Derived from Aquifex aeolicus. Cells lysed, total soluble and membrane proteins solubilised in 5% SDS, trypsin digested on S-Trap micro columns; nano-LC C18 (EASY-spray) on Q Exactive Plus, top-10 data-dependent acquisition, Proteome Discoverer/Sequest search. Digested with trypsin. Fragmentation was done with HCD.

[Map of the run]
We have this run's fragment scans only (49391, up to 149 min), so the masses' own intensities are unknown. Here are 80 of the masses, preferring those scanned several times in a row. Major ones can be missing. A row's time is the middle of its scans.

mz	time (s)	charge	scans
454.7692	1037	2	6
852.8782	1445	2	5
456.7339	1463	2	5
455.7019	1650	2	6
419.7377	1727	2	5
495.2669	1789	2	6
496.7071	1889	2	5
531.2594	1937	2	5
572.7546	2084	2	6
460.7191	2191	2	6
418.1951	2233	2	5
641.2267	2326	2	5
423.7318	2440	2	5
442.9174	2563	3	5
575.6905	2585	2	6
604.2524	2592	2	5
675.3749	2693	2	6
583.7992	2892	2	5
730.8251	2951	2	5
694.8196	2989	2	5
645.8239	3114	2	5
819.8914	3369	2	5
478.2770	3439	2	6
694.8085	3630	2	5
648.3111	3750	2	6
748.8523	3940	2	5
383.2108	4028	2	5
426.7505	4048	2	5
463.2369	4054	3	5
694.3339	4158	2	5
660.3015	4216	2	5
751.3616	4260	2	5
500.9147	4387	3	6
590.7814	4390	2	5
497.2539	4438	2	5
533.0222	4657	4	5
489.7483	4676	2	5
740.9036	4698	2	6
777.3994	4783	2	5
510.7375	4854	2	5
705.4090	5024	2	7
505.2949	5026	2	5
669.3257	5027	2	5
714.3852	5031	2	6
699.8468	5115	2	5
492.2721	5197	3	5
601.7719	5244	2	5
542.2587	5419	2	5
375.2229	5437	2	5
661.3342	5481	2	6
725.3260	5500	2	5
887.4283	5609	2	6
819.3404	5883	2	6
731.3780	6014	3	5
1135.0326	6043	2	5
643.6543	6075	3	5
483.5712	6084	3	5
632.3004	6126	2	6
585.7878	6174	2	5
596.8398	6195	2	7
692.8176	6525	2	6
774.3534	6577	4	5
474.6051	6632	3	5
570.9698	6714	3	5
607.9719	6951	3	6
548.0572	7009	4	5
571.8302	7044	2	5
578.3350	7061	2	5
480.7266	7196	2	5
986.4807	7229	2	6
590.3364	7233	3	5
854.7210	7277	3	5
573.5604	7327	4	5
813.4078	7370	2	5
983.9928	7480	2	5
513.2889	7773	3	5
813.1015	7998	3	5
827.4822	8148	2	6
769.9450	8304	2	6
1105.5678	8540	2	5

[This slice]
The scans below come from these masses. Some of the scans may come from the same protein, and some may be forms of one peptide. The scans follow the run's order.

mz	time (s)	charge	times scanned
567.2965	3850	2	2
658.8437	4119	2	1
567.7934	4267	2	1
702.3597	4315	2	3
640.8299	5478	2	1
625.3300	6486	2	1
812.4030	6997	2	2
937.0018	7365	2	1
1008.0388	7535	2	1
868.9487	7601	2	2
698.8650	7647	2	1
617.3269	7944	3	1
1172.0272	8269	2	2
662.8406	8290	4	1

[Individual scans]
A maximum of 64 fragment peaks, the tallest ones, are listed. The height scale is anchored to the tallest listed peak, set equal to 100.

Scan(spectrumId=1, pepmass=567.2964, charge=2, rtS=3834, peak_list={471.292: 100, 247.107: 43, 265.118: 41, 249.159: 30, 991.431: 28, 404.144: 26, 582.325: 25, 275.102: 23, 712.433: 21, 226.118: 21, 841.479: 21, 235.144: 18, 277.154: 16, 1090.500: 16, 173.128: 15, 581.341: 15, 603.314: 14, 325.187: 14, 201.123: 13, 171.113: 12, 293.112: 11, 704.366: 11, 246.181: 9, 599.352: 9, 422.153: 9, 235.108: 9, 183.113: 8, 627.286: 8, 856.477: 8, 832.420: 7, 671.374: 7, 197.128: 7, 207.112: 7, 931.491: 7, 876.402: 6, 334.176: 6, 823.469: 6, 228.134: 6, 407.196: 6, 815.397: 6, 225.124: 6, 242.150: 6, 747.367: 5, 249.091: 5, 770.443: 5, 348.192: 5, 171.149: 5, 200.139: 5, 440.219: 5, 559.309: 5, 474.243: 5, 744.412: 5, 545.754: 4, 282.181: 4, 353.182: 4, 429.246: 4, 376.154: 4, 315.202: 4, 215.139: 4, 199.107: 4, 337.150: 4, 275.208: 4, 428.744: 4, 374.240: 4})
Top hit: EYELQPQVK (0.99)
Source protein: Glutamyl-tRNA(Gln) amidotransferase subunit A (gatA, O66610)
Assigned peaks: y2 = 246.181, y3 = 374.240, y4 = 471.292, y5 = 599.352, y6 = 712.433, y7 = 841.479, b2 = 293.112, b3 = 422.153, y5-NH3 = 582.325, y7-H2O = 823.469, b2-H2O = 275.102, b3-H2O = 404.144, a2 = 265.118, internal-PQV = 325.187

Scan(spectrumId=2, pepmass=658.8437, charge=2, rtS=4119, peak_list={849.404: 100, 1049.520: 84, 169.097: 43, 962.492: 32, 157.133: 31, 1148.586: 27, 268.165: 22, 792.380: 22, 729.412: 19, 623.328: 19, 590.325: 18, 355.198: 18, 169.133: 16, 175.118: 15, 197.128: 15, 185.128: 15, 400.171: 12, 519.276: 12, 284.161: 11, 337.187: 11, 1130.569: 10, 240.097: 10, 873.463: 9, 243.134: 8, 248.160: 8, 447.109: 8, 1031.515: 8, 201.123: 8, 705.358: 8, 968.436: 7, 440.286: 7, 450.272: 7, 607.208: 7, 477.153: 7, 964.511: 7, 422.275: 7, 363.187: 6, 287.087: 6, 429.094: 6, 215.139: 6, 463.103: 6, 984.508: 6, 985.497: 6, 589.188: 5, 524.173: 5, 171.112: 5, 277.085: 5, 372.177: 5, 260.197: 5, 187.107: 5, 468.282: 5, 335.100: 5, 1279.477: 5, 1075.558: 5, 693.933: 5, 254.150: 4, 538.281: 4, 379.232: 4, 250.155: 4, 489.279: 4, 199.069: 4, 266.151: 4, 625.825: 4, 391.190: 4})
Top hit: APVSLGSDTGGSIR (0.99)
Source protein: Glutamyl-tRNA(Gln) amidotransferase subunit A (gatA, O66610)
Assigned peaks: y1 = 175.118, y5 = 489.279, y6 = 590.325, y7 = 705.358, y8 = 792.380, y9 = 849.404, y10 = 962.492, y11 = 1049.520, y12 = 1148.586, y13^2 = 623.328, b2 = 169.097, b3 = 268.165, b4 = 355.198, b5 = 468.282, y11-H2O = 1031.515, y12-H2O = 1130.569, b3-H2O = 250.155, b4-H2O = 337.187, b5-H2O = 450.272, a5 = 440.286, internal-PV-CO = 169.133, internal-LG = 171.112, internal-VS = 187.107, internal-PV = 197.128, internal-SL = 201.123, internal-PVS-H2O = 266.151, internal-PVS = 284.161

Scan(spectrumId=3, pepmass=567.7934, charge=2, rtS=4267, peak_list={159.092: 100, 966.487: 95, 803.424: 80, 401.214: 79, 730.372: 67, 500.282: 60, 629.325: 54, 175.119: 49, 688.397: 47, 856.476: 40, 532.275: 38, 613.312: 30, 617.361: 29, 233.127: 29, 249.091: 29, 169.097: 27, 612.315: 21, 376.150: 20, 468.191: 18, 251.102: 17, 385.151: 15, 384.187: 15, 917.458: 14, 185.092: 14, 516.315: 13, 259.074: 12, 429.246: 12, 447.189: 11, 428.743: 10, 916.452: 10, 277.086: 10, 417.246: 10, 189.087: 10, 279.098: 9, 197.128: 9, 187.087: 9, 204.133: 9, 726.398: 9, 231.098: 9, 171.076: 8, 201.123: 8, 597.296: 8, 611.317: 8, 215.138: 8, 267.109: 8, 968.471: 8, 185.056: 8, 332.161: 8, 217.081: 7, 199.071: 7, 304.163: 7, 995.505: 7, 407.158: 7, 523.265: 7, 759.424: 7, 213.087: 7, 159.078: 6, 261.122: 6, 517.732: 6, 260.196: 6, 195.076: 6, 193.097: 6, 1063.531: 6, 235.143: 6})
Top hit: APYDATVIER (0.99)
Source protein: Glutamyl-tRNA(Gln) amidotransferase subunit A (gatA, O66610)
Assigned peaks: y1 = 175.119, y2 = 304.163, y3 = 417.246, y4 = 516.315, y5 = 617.361, y6 = 688.397, y7 = 803.424, y8 = 966.487, y9 = 1063.531, y9^2 = 532.275, b2 = 169.097, b3 = 332.161, b4 = 447.189, y9-H2O^2 = 523.265, internal-PYD = 376.150

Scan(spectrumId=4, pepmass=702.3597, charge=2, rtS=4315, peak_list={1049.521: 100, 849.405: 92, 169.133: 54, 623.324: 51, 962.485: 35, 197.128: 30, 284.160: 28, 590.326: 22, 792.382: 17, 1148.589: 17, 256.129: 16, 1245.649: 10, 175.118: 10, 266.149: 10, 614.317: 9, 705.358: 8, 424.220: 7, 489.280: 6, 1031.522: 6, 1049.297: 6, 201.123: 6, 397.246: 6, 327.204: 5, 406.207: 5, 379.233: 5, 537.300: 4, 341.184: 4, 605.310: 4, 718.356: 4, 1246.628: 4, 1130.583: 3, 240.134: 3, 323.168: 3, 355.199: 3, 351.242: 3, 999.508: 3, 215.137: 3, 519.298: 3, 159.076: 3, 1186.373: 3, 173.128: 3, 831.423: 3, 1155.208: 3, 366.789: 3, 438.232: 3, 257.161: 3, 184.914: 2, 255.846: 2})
Against scan 2, the neutral mass is about 87.03 Da heavier. Shared peaks include scan 2's y6, y7, y8, y9, y10, y11, y12 and y13^2. Moved by the same mass: scan 2's b2 to 256.129 (b3 here), b3 to 355.199 (b4 here).
Top hit: SAPVSLGSDTGGSIR (0.99)
Source protein: Glutamyl-tRNA(Gln) amidotransferase subunit A (gatA, O66610)
Assigned peaks: y1 = 175.118, y5 = 489.280, y6 = 590.326, y7 = 705.358, y8 = 792.382, y9 = 849.405, y10 = 962.485, y11 = 1049.521, y12 = 1148.589, y13 = 1245.649, y13^2 = 623.324, b2 = 159.076, b3 = 256.129, b4 = 355.199, y11-H2O = 1031.522, y12-H2O = 1130.583, y13-H2O^2 = 614.317, b5-H2O = 424.220, b6-H2O = 537.300, a4 = 327.204, internal-PV-CO = 169.133, internal-SL-CO = 173.128, internal-PV = 197.128, internal-SL = 201.123, internal-PVS-H2O = 266.149, internal-PVS = 284.160, internal-PVSL = 397.246

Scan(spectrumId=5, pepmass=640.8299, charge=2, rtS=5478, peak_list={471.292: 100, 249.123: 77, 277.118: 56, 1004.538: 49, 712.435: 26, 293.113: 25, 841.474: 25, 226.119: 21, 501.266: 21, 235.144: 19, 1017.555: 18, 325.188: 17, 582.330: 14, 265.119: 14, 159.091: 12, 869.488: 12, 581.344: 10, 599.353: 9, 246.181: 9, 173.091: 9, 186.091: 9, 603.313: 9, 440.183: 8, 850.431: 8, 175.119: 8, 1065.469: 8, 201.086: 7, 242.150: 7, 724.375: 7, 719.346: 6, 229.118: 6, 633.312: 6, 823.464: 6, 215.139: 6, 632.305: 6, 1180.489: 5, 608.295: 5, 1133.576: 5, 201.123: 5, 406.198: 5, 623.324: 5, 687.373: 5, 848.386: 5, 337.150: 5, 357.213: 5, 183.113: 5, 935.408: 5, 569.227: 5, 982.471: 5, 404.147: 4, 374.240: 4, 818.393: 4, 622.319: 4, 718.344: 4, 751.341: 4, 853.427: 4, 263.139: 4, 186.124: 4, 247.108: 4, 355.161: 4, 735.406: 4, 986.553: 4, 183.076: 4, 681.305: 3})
Relative to scan 1, this peptide measures about 147.07 Da heavier. The peaks in common include scan 1's y2, y3, y4, y5, y6 and y7. Moved by the same mass: that scan's b2 to 440.183 (b3 here), b3 to 569.227 (b4 here).
Top hit: FEYELQPQVK (0.99)
Source protein: Glutamyl-tRNA(Gln) amidotransferase subunit A (gatA, O66610)
Assigned peaks: y2 = 246.181, y3 = 374.240, y4 = 471.292, y5 = 599.353, y6 = 712.435, y7 = 841.474, y8 = 1004.538, y9 = 1133.576, b2 = 277.118, b3 = 440.183, b4 = 569.227, y3-NH3 = 357.213, y5-NH3 = 582.330, y7-H2O = 823.464, a2 = 249.123, internal-QP = 226.119, internal-LQ = 242.150, internal-EY-CO = 265.119, internal-EY = 293.113, internal-PQV = 325.188, internal-YEL = 406.198

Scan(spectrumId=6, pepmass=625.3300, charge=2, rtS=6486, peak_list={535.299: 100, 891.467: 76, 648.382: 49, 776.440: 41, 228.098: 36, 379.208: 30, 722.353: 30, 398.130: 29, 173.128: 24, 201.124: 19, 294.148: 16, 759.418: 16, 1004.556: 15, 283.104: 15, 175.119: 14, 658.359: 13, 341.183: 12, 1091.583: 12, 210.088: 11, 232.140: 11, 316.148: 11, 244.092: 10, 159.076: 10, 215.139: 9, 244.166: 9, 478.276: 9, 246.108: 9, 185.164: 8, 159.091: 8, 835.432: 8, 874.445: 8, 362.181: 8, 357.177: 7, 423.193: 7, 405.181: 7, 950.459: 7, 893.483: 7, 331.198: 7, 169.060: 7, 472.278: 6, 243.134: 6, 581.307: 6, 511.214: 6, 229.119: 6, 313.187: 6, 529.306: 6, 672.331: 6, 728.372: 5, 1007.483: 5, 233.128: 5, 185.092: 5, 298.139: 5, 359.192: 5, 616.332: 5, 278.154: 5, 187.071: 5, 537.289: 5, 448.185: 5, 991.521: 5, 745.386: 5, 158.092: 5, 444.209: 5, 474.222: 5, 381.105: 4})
Top hit: ASSLDQIGVFGR (0.99)
Source protein: Glutamyl-tRNA(Gln) amidotransferase subunit A (gatA, O66610)
Assigned peaks: y1 = 175.119, y2 = 232.140, y3 = 379.208, y4 = 478.276, y5 = 535.299, y6 = 648.382, y7 = 776.440, y8 = 891.467, y9 = 1004.556, y10 = 1091.583, b2 = 159.076, b3 = 246.108, b4 = 359.192, b5 = 474.222, y1-NH3 = 158.092, y3-NH3 = 362.181, y7-NH3 = 759.418, y8-NH3 = 874.445, y10-H2O^2 = 537.289, b3-H2O = 228.098, b4-H2O = 341.183, a4 = 331.198, internal-SL-CO = 173.128, internal-SL = 201.124, internal-LD = 229.119, internal-DQ = 244.092, internal-SLD-H2O = 298.139, internal-SLD = 316.148, internal-LDQ = 357.177, internal-SLDQ = 444.209

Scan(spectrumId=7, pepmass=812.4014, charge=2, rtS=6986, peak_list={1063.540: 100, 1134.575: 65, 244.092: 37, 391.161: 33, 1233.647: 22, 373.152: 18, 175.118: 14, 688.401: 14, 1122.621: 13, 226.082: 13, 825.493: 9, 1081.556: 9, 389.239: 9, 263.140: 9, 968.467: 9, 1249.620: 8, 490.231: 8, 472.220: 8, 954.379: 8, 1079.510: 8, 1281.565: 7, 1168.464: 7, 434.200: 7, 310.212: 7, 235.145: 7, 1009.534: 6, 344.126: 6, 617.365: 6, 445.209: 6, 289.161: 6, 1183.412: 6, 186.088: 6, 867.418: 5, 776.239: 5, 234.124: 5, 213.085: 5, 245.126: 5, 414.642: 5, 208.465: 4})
Relative to scan 3, this peptide measures about 489.22 Da heavier. Recurring here: that scan's y1, y5, y6 and y9.
Top hit: ENFVAPYDATVIER (0.99)
Source protein: Glutamyl-tRNA(Gln) amidotransferase subunit A (gatA, O66610)
Assigned peaks: y1 = 175.118, y5 = 617.365, y6 = 688.401, y9 = 1063.540, y10 = 1134.575, y11 = 1233.647, b2 = 244.092, b3 = 391.161, b4 = 490.231, b2-H2O = 226.082, b3-H2O = 373.152, b4-H2O = 472.220

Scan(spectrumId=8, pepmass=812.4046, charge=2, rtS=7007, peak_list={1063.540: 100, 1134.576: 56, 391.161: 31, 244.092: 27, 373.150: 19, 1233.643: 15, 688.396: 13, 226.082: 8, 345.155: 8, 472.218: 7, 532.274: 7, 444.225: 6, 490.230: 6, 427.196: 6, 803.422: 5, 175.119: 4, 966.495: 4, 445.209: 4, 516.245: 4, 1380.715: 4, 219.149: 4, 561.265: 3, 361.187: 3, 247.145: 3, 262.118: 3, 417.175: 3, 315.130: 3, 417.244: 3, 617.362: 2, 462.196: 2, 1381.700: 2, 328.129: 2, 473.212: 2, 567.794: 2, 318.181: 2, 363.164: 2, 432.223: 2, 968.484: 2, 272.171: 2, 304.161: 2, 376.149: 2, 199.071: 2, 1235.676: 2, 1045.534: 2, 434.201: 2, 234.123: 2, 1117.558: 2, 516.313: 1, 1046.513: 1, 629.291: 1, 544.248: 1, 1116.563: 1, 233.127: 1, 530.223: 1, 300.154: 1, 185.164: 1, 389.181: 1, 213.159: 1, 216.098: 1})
Same precursor as scan 7 and at about the same time. Shared peaks include that scan's b3, b4, y1, y5, y6, y9, y10 and y11.
Top hit: ENFVAPYDATVIER (0.99)
Source protein: Glutamyl-tRNA(Gln) amidotransferase subunit A (gatA, O66610)
Assigned peaks: y1 = 175.119, y2 = 304.161, y3 = 417.244, y4 = 516.313, y5 = 617.362, y6 = 688.396, y7 = 803.422, y8 = 966.495, y9 = 1063.540, y9^2 = 532.274, y10 = 1134.576, y10^2 = 567.794, y11 = 1233.643, y12 = 1380.715, b2 = 244.092, b3 = 391.161, b4 = 490.230, b5 = 561.265, y9-H2O = 1045.534, y9-NH3 = 1046.513, y10-H2O = 1116.563, y10-NH3 = 1117.558, b2-H2O = 226.082, b3-H2O = 373.150, b4-H2O = 472.218, a2 = 216.098, a3 = 363.164, internal-VI-CO = 185.164, internal-VI = 213.159, internal-FV-CO = 219.149, internal-NF-CO = 234.123, internal-FV = 247.145, internal-NF = 262.118, internal-FVA = 318.181, internal-NFV = 361.187, internal-PYD = 376.149, internal-NFVA = 432.223

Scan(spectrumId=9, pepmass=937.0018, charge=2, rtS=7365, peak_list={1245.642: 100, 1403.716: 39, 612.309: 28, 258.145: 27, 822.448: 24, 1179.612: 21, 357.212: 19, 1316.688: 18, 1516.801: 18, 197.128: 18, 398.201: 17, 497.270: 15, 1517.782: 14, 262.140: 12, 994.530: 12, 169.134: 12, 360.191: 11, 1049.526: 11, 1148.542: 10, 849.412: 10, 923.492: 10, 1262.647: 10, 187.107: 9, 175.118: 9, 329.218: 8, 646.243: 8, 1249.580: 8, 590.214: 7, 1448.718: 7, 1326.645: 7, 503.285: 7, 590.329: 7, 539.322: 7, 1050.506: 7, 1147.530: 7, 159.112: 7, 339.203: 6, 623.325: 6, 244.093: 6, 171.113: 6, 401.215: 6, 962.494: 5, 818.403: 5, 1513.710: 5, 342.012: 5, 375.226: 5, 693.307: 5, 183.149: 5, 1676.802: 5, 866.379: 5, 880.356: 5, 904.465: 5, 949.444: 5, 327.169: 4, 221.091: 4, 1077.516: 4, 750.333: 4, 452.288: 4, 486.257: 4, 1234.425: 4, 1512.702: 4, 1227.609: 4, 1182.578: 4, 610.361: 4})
Relative to scan 4, the neutral mass is about 469.28 Da heavier. The peaks in common include that scan's y1, y6, y9, y10, y11, y13 and y13^2.
Top hit: SVAVLSAPVSLGSDTGGSIR (0.99)
Source protein: Glutamyl-tRNA(Gln) amidotransferase subunit A (gatA, O66610)
Assigned peaks: y1 = 175.118, y6 = 590.329, y9 = 849.412, y10 = 962.494, y11 = 1049.526, y13 = 1245.642, y13^2 = 623.325, y14 = 1316.688, y15 = 1403.716, y16 = 1516.801, b2 = 187.107, b3 = 258.145, b4 = 357.212, b4-H2O = 339.203, b5-H2O = 452.288, b6-H2O = 539.322, b7-H2O = 610.361, a2 = 159.112, a4 = 329.218, internal-PV-CO = 169.134, internal-VA = 171.113, internal-PV = 197.128

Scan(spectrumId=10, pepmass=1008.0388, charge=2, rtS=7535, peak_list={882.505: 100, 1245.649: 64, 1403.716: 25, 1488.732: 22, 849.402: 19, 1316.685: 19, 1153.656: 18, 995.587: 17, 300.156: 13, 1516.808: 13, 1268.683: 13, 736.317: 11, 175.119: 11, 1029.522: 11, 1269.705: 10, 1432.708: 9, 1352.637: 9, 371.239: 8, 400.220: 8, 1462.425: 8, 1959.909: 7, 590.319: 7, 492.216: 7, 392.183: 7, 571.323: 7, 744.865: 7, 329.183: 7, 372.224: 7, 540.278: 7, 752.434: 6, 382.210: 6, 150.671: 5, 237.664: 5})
Against scan 9, this peptide measures about 142.07 Da heavier. The peaks in common include scan 9's y1, y6, y9, y13, y14, y15 and y16. Moved by the same mass: that scan's b2 to 329.183 (b4 here), b3 to 400.220 (b5 here).
Top hit: AASVAVLSAPVSLGSDTGGSIR (0.90)
Source protein: Glutamyl-tRNA(Gln) amidotransferase subunit A (gatA, O66610)
Assigned peaks: y1 = 175.119, y6 = 590.319, y9 = 849.402, y13 = 1245.649, y14 = 1316.685, y15 = 1403.716, y16 = 1516.808, b4 = 329.183, b5 = 400.220, b5-H2O = 382.210, b9-H2O = 752.434, a5 = 372.224

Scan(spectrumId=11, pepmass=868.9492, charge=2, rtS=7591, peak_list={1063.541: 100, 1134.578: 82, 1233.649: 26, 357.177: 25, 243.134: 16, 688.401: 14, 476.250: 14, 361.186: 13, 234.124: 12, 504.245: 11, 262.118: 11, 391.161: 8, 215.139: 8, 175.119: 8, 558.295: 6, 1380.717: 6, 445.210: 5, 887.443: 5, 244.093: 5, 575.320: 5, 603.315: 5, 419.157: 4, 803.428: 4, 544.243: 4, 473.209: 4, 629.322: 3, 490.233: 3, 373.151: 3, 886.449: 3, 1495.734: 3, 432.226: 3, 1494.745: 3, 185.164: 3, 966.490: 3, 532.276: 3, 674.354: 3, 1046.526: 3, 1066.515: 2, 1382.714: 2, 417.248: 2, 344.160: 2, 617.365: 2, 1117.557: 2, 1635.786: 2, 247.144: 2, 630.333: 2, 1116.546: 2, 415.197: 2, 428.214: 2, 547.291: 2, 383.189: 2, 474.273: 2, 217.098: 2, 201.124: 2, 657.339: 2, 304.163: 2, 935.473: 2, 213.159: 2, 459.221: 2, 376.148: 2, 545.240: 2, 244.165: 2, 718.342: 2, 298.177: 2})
Against scan 8, this peptide measures about 113.09 Da heavier. Recurring here: scan 8's y6, y7, y8, y9, y9^2, y10, y11 and y12. Moved by the same mass: scan 8's b2 to 357.177 (b3 here), b3 to 504.245 (b4 here), b4 to 603.315 (b5 here), b5 to 674.354 (b6 here).
Top hit: LENFVAPYDATVIER (0.99)
Source protein: Glutamyl-tRNA(Gln) amidotransferase subunit A (gatA, O66610)
Assigned peaks: y1 = 175.119, y2 = 304.163, y3 = 417.248, y5 = 617.365, y6 = 688.401, y7 = 803.428, y8 = 966.490, y9 = 1063.541, y9^2 = 532.276, y10 = 1134.578, y11 = 1233.649, y12 = 1380.717, y13 = 1494.745, b2 = 243.134, b3 = 357.177, b4 = 504.245, b5 = 603.315, b6 = 674.354, y9-NH3 = 1046.526, y10-NH3 = 1117.557, a2 = 215.139, a4 = 476.250, a5 = 575.320, internal-VI-CO = 185.164, internal-TV = 201.124, internal-VI = 213.159, internal-NF-CO = 234.124, internal-EN = 244.093, internal-FV = 247.144, internal-NF = 262.118, internal-NFV = 361.186, internal-ENF-H2O = 373.151, internal-PYD = 376.148, internal-ENF = 391.161, internal-NFVA = 432.226, internal-ENFV = 490.233

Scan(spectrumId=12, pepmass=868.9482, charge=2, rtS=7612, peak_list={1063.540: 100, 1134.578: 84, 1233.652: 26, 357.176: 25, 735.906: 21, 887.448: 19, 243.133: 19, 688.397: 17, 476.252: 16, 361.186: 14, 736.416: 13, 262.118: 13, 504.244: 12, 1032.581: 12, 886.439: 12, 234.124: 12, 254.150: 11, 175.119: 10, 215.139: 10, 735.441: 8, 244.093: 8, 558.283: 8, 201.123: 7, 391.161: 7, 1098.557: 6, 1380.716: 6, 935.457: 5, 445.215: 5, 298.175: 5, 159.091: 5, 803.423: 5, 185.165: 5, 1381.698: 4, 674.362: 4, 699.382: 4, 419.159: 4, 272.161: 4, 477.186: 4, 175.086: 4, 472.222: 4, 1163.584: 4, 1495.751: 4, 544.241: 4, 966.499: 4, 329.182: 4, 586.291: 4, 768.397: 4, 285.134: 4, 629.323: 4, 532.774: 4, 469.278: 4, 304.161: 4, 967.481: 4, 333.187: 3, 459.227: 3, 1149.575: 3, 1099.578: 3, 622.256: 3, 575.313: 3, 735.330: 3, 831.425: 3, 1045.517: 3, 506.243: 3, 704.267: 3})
The same precursor as scan 11 and at about the same time. Recurring here: that scan's y1, y2, y6, y7, y9, y10, y11 and y12.
Top hit: LENFVAPYDATVIER (0.99)
Source protein: Glutamyl-tRNA(Gln) amidotransferase subunit A (gatA, O66610)
Assigned peaks: y1 = 175.119, y2 = 304.161, y6 = 688.397, y7 = 803.423, y9 = 1063.540, y10 = 1134.578, y11 = 1233.652, y12 = 1380.716, b2 = 243.133, b3 = 357.176, b4 = 504.244, b5-NH3 = 586.291, a2 = 215.139, a3 = 329.182, a4 = 476.252, internal-TV = 201.123, internal-NF-CO = 234.124, internal-EN = 244.093, internal-ATV-H2O = 254.150, internal-NF = 262.118, internal-ATV = 272.161, internal-NFV = 361.186, internal-ENF = 391.161

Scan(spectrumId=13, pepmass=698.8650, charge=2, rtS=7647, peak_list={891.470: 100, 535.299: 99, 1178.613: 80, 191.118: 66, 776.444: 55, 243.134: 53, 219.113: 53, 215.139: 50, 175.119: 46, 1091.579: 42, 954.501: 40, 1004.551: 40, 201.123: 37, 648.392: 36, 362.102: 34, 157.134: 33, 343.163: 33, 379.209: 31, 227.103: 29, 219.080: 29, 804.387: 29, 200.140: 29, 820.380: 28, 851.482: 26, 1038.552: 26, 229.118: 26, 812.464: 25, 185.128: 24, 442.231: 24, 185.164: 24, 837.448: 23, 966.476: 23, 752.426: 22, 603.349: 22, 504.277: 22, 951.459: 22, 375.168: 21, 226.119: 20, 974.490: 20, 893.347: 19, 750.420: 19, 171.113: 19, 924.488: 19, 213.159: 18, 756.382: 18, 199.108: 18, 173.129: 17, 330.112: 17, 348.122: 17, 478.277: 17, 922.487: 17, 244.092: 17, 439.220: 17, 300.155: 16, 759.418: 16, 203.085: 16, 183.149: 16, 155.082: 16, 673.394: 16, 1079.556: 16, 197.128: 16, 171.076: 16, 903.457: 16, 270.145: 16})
Compared with scan 6, this peptide measures about 147.07 Da heavier. Recurring here: scan 6's y1, y3, y4, y5, y7, y8, y9 and y10.
Top hit: FASSLDQIGVFGR (0.99)
Source protein: Glutamyl-tRNA(Gln) amidotransferase subunit A (gatA, O66610)
Assigned peaks: y1 = 175.119, y3 = 379.209, y4 = 478.277, y5 = 535.299, y7 = 776.444, y8 = 891.470, y9 = 1004.551, y10 = 1091.579, y11 = 1178.613, b2 = 219.113, y7-NH3 = 759.418, b4-H2O = 375.168, a2 = 191.118

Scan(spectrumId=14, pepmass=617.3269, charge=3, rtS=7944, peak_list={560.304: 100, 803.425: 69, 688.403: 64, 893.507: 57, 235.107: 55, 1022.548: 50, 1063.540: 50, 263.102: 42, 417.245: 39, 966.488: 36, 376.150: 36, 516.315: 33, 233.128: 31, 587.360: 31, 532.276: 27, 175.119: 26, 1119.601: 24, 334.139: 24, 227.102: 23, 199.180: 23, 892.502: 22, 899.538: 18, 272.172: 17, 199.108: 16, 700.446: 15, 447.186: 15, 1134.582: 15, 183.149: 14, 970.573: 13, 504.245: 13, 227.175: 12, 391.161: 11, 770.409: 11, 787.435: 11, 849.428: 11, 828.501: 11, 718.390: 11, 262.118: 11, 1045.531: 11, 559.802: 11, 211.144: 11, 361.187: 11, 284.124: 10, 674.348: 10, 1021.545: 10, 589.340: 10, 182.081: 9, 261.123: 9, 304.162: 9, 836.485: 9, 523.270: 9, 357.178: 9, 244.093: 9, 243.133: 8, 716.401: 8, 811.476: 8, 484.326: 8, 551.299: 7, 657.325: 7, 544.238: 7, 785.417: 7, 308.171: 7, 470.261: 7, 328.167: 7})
Compared with scan 11, this peptide measures about 113.08 Da heavier. Shared peaks include that scan's y2, y3, y6, y7, y8, y9, y9^2 and y10. Shifted by that mass: that scan's b3 to 470.261 (b4 here), b5 to 716.401 (b6 here), b6 to 787.435 (b7 here).
Top hit: ILENFVAPYDATVIER (0.98)
Source protein: Glutamyl-tRNA(Gln) amidotransferase subunit A (gatA, O66610)
Assigned peaks: y1 = 175.119, y2 = 304.162, y3 = 417.245, y4 = 516.315, y6 = 688.403, y7 = 803.425, y8 = 966.488, y9 = 1063.540, y9^2 = 532.276, y10 = 1134.582, b2 = 227.175, b4 = 470.261, b6 = 716.401, b7 = 787.435, y7-H2O = 785.417, y9-H2O = 1045.531, y9-H2O^2 = 523.270, b7-NH3 = 770.409, a2 = 199.180, internal-LEN = 357.178, internal-NFV = 361.187, internal-PYD = 376.150, internal-ENF = 391.161, internal-APYD = 447.186, internal-LENF = 504.245
Likely interfering peptide: DFAAQLPMVLK/2 at m/z 616.84, with b2 = 263.102, b3 = 334.139, y5 = 587.360, y6 = 700.446, y7 = 828.501, y8 = 899.538, y9 = 970.573

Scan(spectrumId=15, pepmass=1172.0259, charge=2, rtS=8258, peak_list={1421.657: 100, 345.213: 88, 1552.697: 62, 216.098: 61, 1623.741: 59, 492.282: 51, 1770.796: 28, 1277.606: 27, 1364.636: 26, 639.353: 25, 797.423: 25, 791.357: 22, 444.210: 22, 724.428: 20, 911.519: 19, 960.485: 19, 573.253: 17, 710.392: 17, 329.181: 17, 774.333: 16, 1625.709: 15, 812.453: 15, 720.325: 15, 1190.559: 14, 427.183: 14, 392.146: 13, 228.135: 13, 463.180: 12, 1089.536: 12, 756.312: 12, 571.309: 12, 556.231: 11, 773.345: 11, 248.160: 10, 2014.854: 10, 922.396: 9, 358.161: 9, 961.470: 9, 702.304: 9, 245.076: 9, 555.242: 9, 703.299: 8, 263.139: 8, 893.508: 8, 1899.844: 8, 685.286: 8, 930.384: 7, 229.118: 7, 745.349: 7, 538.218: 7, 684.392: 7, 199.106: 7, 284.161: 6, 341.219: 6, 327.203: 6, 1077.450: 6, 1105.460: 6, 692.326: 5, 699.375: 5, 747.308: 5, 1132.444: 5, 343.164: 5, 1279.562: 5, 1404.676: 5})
Top hit: TNLDEFAMGSSTEYSAFFPTK (0.99)
Source protein: Glutamyl-tRNA(Gln) amidotransferase subunit A (gatA, O66610)
Assigned peaks: y2 = 248.160, y3 = 345.213, y4 = 492.282, y5 = 639.353, y6 = 710.392, y7 = 797.423, y8 = 960.485, y9 = 1089.536, y10 = 1190.559, y11 = 1277.606, y12 = 1364.636, y13 = 1421.657, y14 = 1552.697, y15 = 1623.741, y16 = 1770.796, y17 = 1899.844, y18 = 2014.854, b2 = 216.098, b3 = 329.181, b4 = 444.210, b5 = 573.253, b6 = 720.325, b7 = 791.357, b8 = 922.396, y3-H2O = 327.203, b4-NH3 = 427.183, b5-H2O = 555.242, b5-NH3 = 556.231, b6-H2O = 702.304, b6-NH3 = 703.299, b7-H2O = 773.345, b7-NH3 = 774.333, a6 = 692.326, internal-PT = 199.106, internal-NL = 228.135, internal-LD = 229.118, internal-DE = 245.076, internal-NLD = 343.164, internal-LDE = 358.161, internal-DEF = 392.146, internal-DEFA = 463.180

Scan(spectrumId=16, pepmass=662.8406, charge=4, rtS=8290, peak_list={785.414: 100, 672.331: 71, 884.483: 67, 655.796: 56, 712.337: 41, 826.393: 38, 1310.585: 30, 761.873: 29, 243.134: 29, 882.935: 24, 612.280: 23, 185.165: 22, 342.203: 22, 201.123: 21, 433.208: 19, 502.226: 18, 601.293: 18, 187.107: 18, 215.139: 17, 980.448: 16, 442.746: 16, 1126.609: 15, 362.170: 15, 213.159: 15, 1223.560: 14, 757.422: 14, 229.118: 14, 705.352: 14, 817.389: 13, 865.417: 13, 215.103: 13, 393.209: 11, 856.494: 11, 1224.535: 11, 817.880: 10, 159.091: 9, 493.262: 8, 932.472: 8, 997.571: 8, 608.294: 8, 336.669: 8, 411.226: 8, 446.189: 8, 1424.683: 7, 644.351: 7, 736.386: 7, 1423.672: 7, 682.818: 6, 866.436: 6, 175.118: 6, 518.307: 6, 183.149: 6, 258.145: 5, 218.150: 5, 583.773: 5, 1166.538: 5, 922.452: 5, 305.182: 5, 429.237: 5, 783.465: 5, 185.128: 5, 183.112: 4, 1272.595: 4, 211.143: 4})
Top hit: RTEDVALVLEVISGWDEKDSTSAK (0.99)
Source protein: Glutamyl-tRNA(Gln) amidotransferase subunit A (gatA, O66610)
Assigned peaks: y2 = 218.150, y3 = 305.182, y5 = 493.262, y6 = 608.294, y7 = 736.386, y8 = 865.417, y9 = 980.448, y10 = 1166.538, y10^2 = 583.773, y11 = 1223.560, y11^2 = 612.280, y12 = 1310.585, y12^2 = 655.796, y13 = 1423.672, y13^2 = 712.337, y14^2 = 761.873, y15^2 = 826.393, y16^2 = 882.935, y17^2 = 932.472, b4 = 502.226, b5 = 601.293, b6 = 672.331, b6^2 = 336.669, b7 = 785.414, b7^2 = 393.209, b8 = 884.483, b8^2 = 442.746, b9 = 997.571, b10 = 1126.609, y2-NH3 = 201.123, y15-H2O^2 = 817.389, y15-NH3^2 = 817.880, a7 = 757.422, a8 = 856.494, internal-AL = 185.128, internal-LV-CO = 185.165, internal-DV-CO = 187.107, internal-LV = 213.159, internal-DV = 215.103, internal-LE-CO = 215.139, internal-EV = 229.118, internal-LE = 243.134, internal-EK = 258.145, internal-VLE = 342.203, internal-EVIS = 429.237, immonium W = 159.091, y13 M+1 = 1424.683

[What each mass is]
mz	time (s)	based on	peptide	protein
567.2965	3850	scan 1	EYELQPQVK	gatA
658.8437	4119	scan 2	APVSLGSDTGGSIR	gatA
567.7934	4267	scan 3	APYDATVIER	gatA
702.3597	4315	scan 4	SAPVSLGSDTGGSIR	gatA
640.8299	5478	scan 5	FEYELQPQVK	gatA
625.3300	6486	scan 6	ASSLDQIGVFGR	gatA
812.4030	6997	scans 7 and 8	ENFVAPYDATVIER	gatA
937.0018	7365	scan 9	SVAVLSAPVSLGSDTGGSIR	gatA
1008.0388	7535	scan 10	AASVAVLSAPVSLGSDTGGSIR	gatA
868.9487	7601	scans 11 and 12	LENFVAPYDATVIER	gatA
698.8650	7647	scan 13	FASSLDQIGVFGR	gatA
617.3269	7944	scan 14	ILENFVAPYDATVIER	gatA
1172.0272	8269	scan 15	TNLDEFAMGSSTEYSAFFPTK	gatA
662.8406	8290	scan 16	RTEDVALVLEVISGWDEKDSTSAK	gatA

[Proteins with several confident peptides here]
- Scans 1, 2, 3, 4, 5, 6, 7, 8, 9, 10, 11, 12, 13, 14, 15 and 16: 14 peptides of Glutamyl-tRNA(Gln) amidotransferase subunit A (gatA, O66610). These scans cover residues 88-103, 115-135, 152-173, 199-235 and 261-270 of its 478 residues.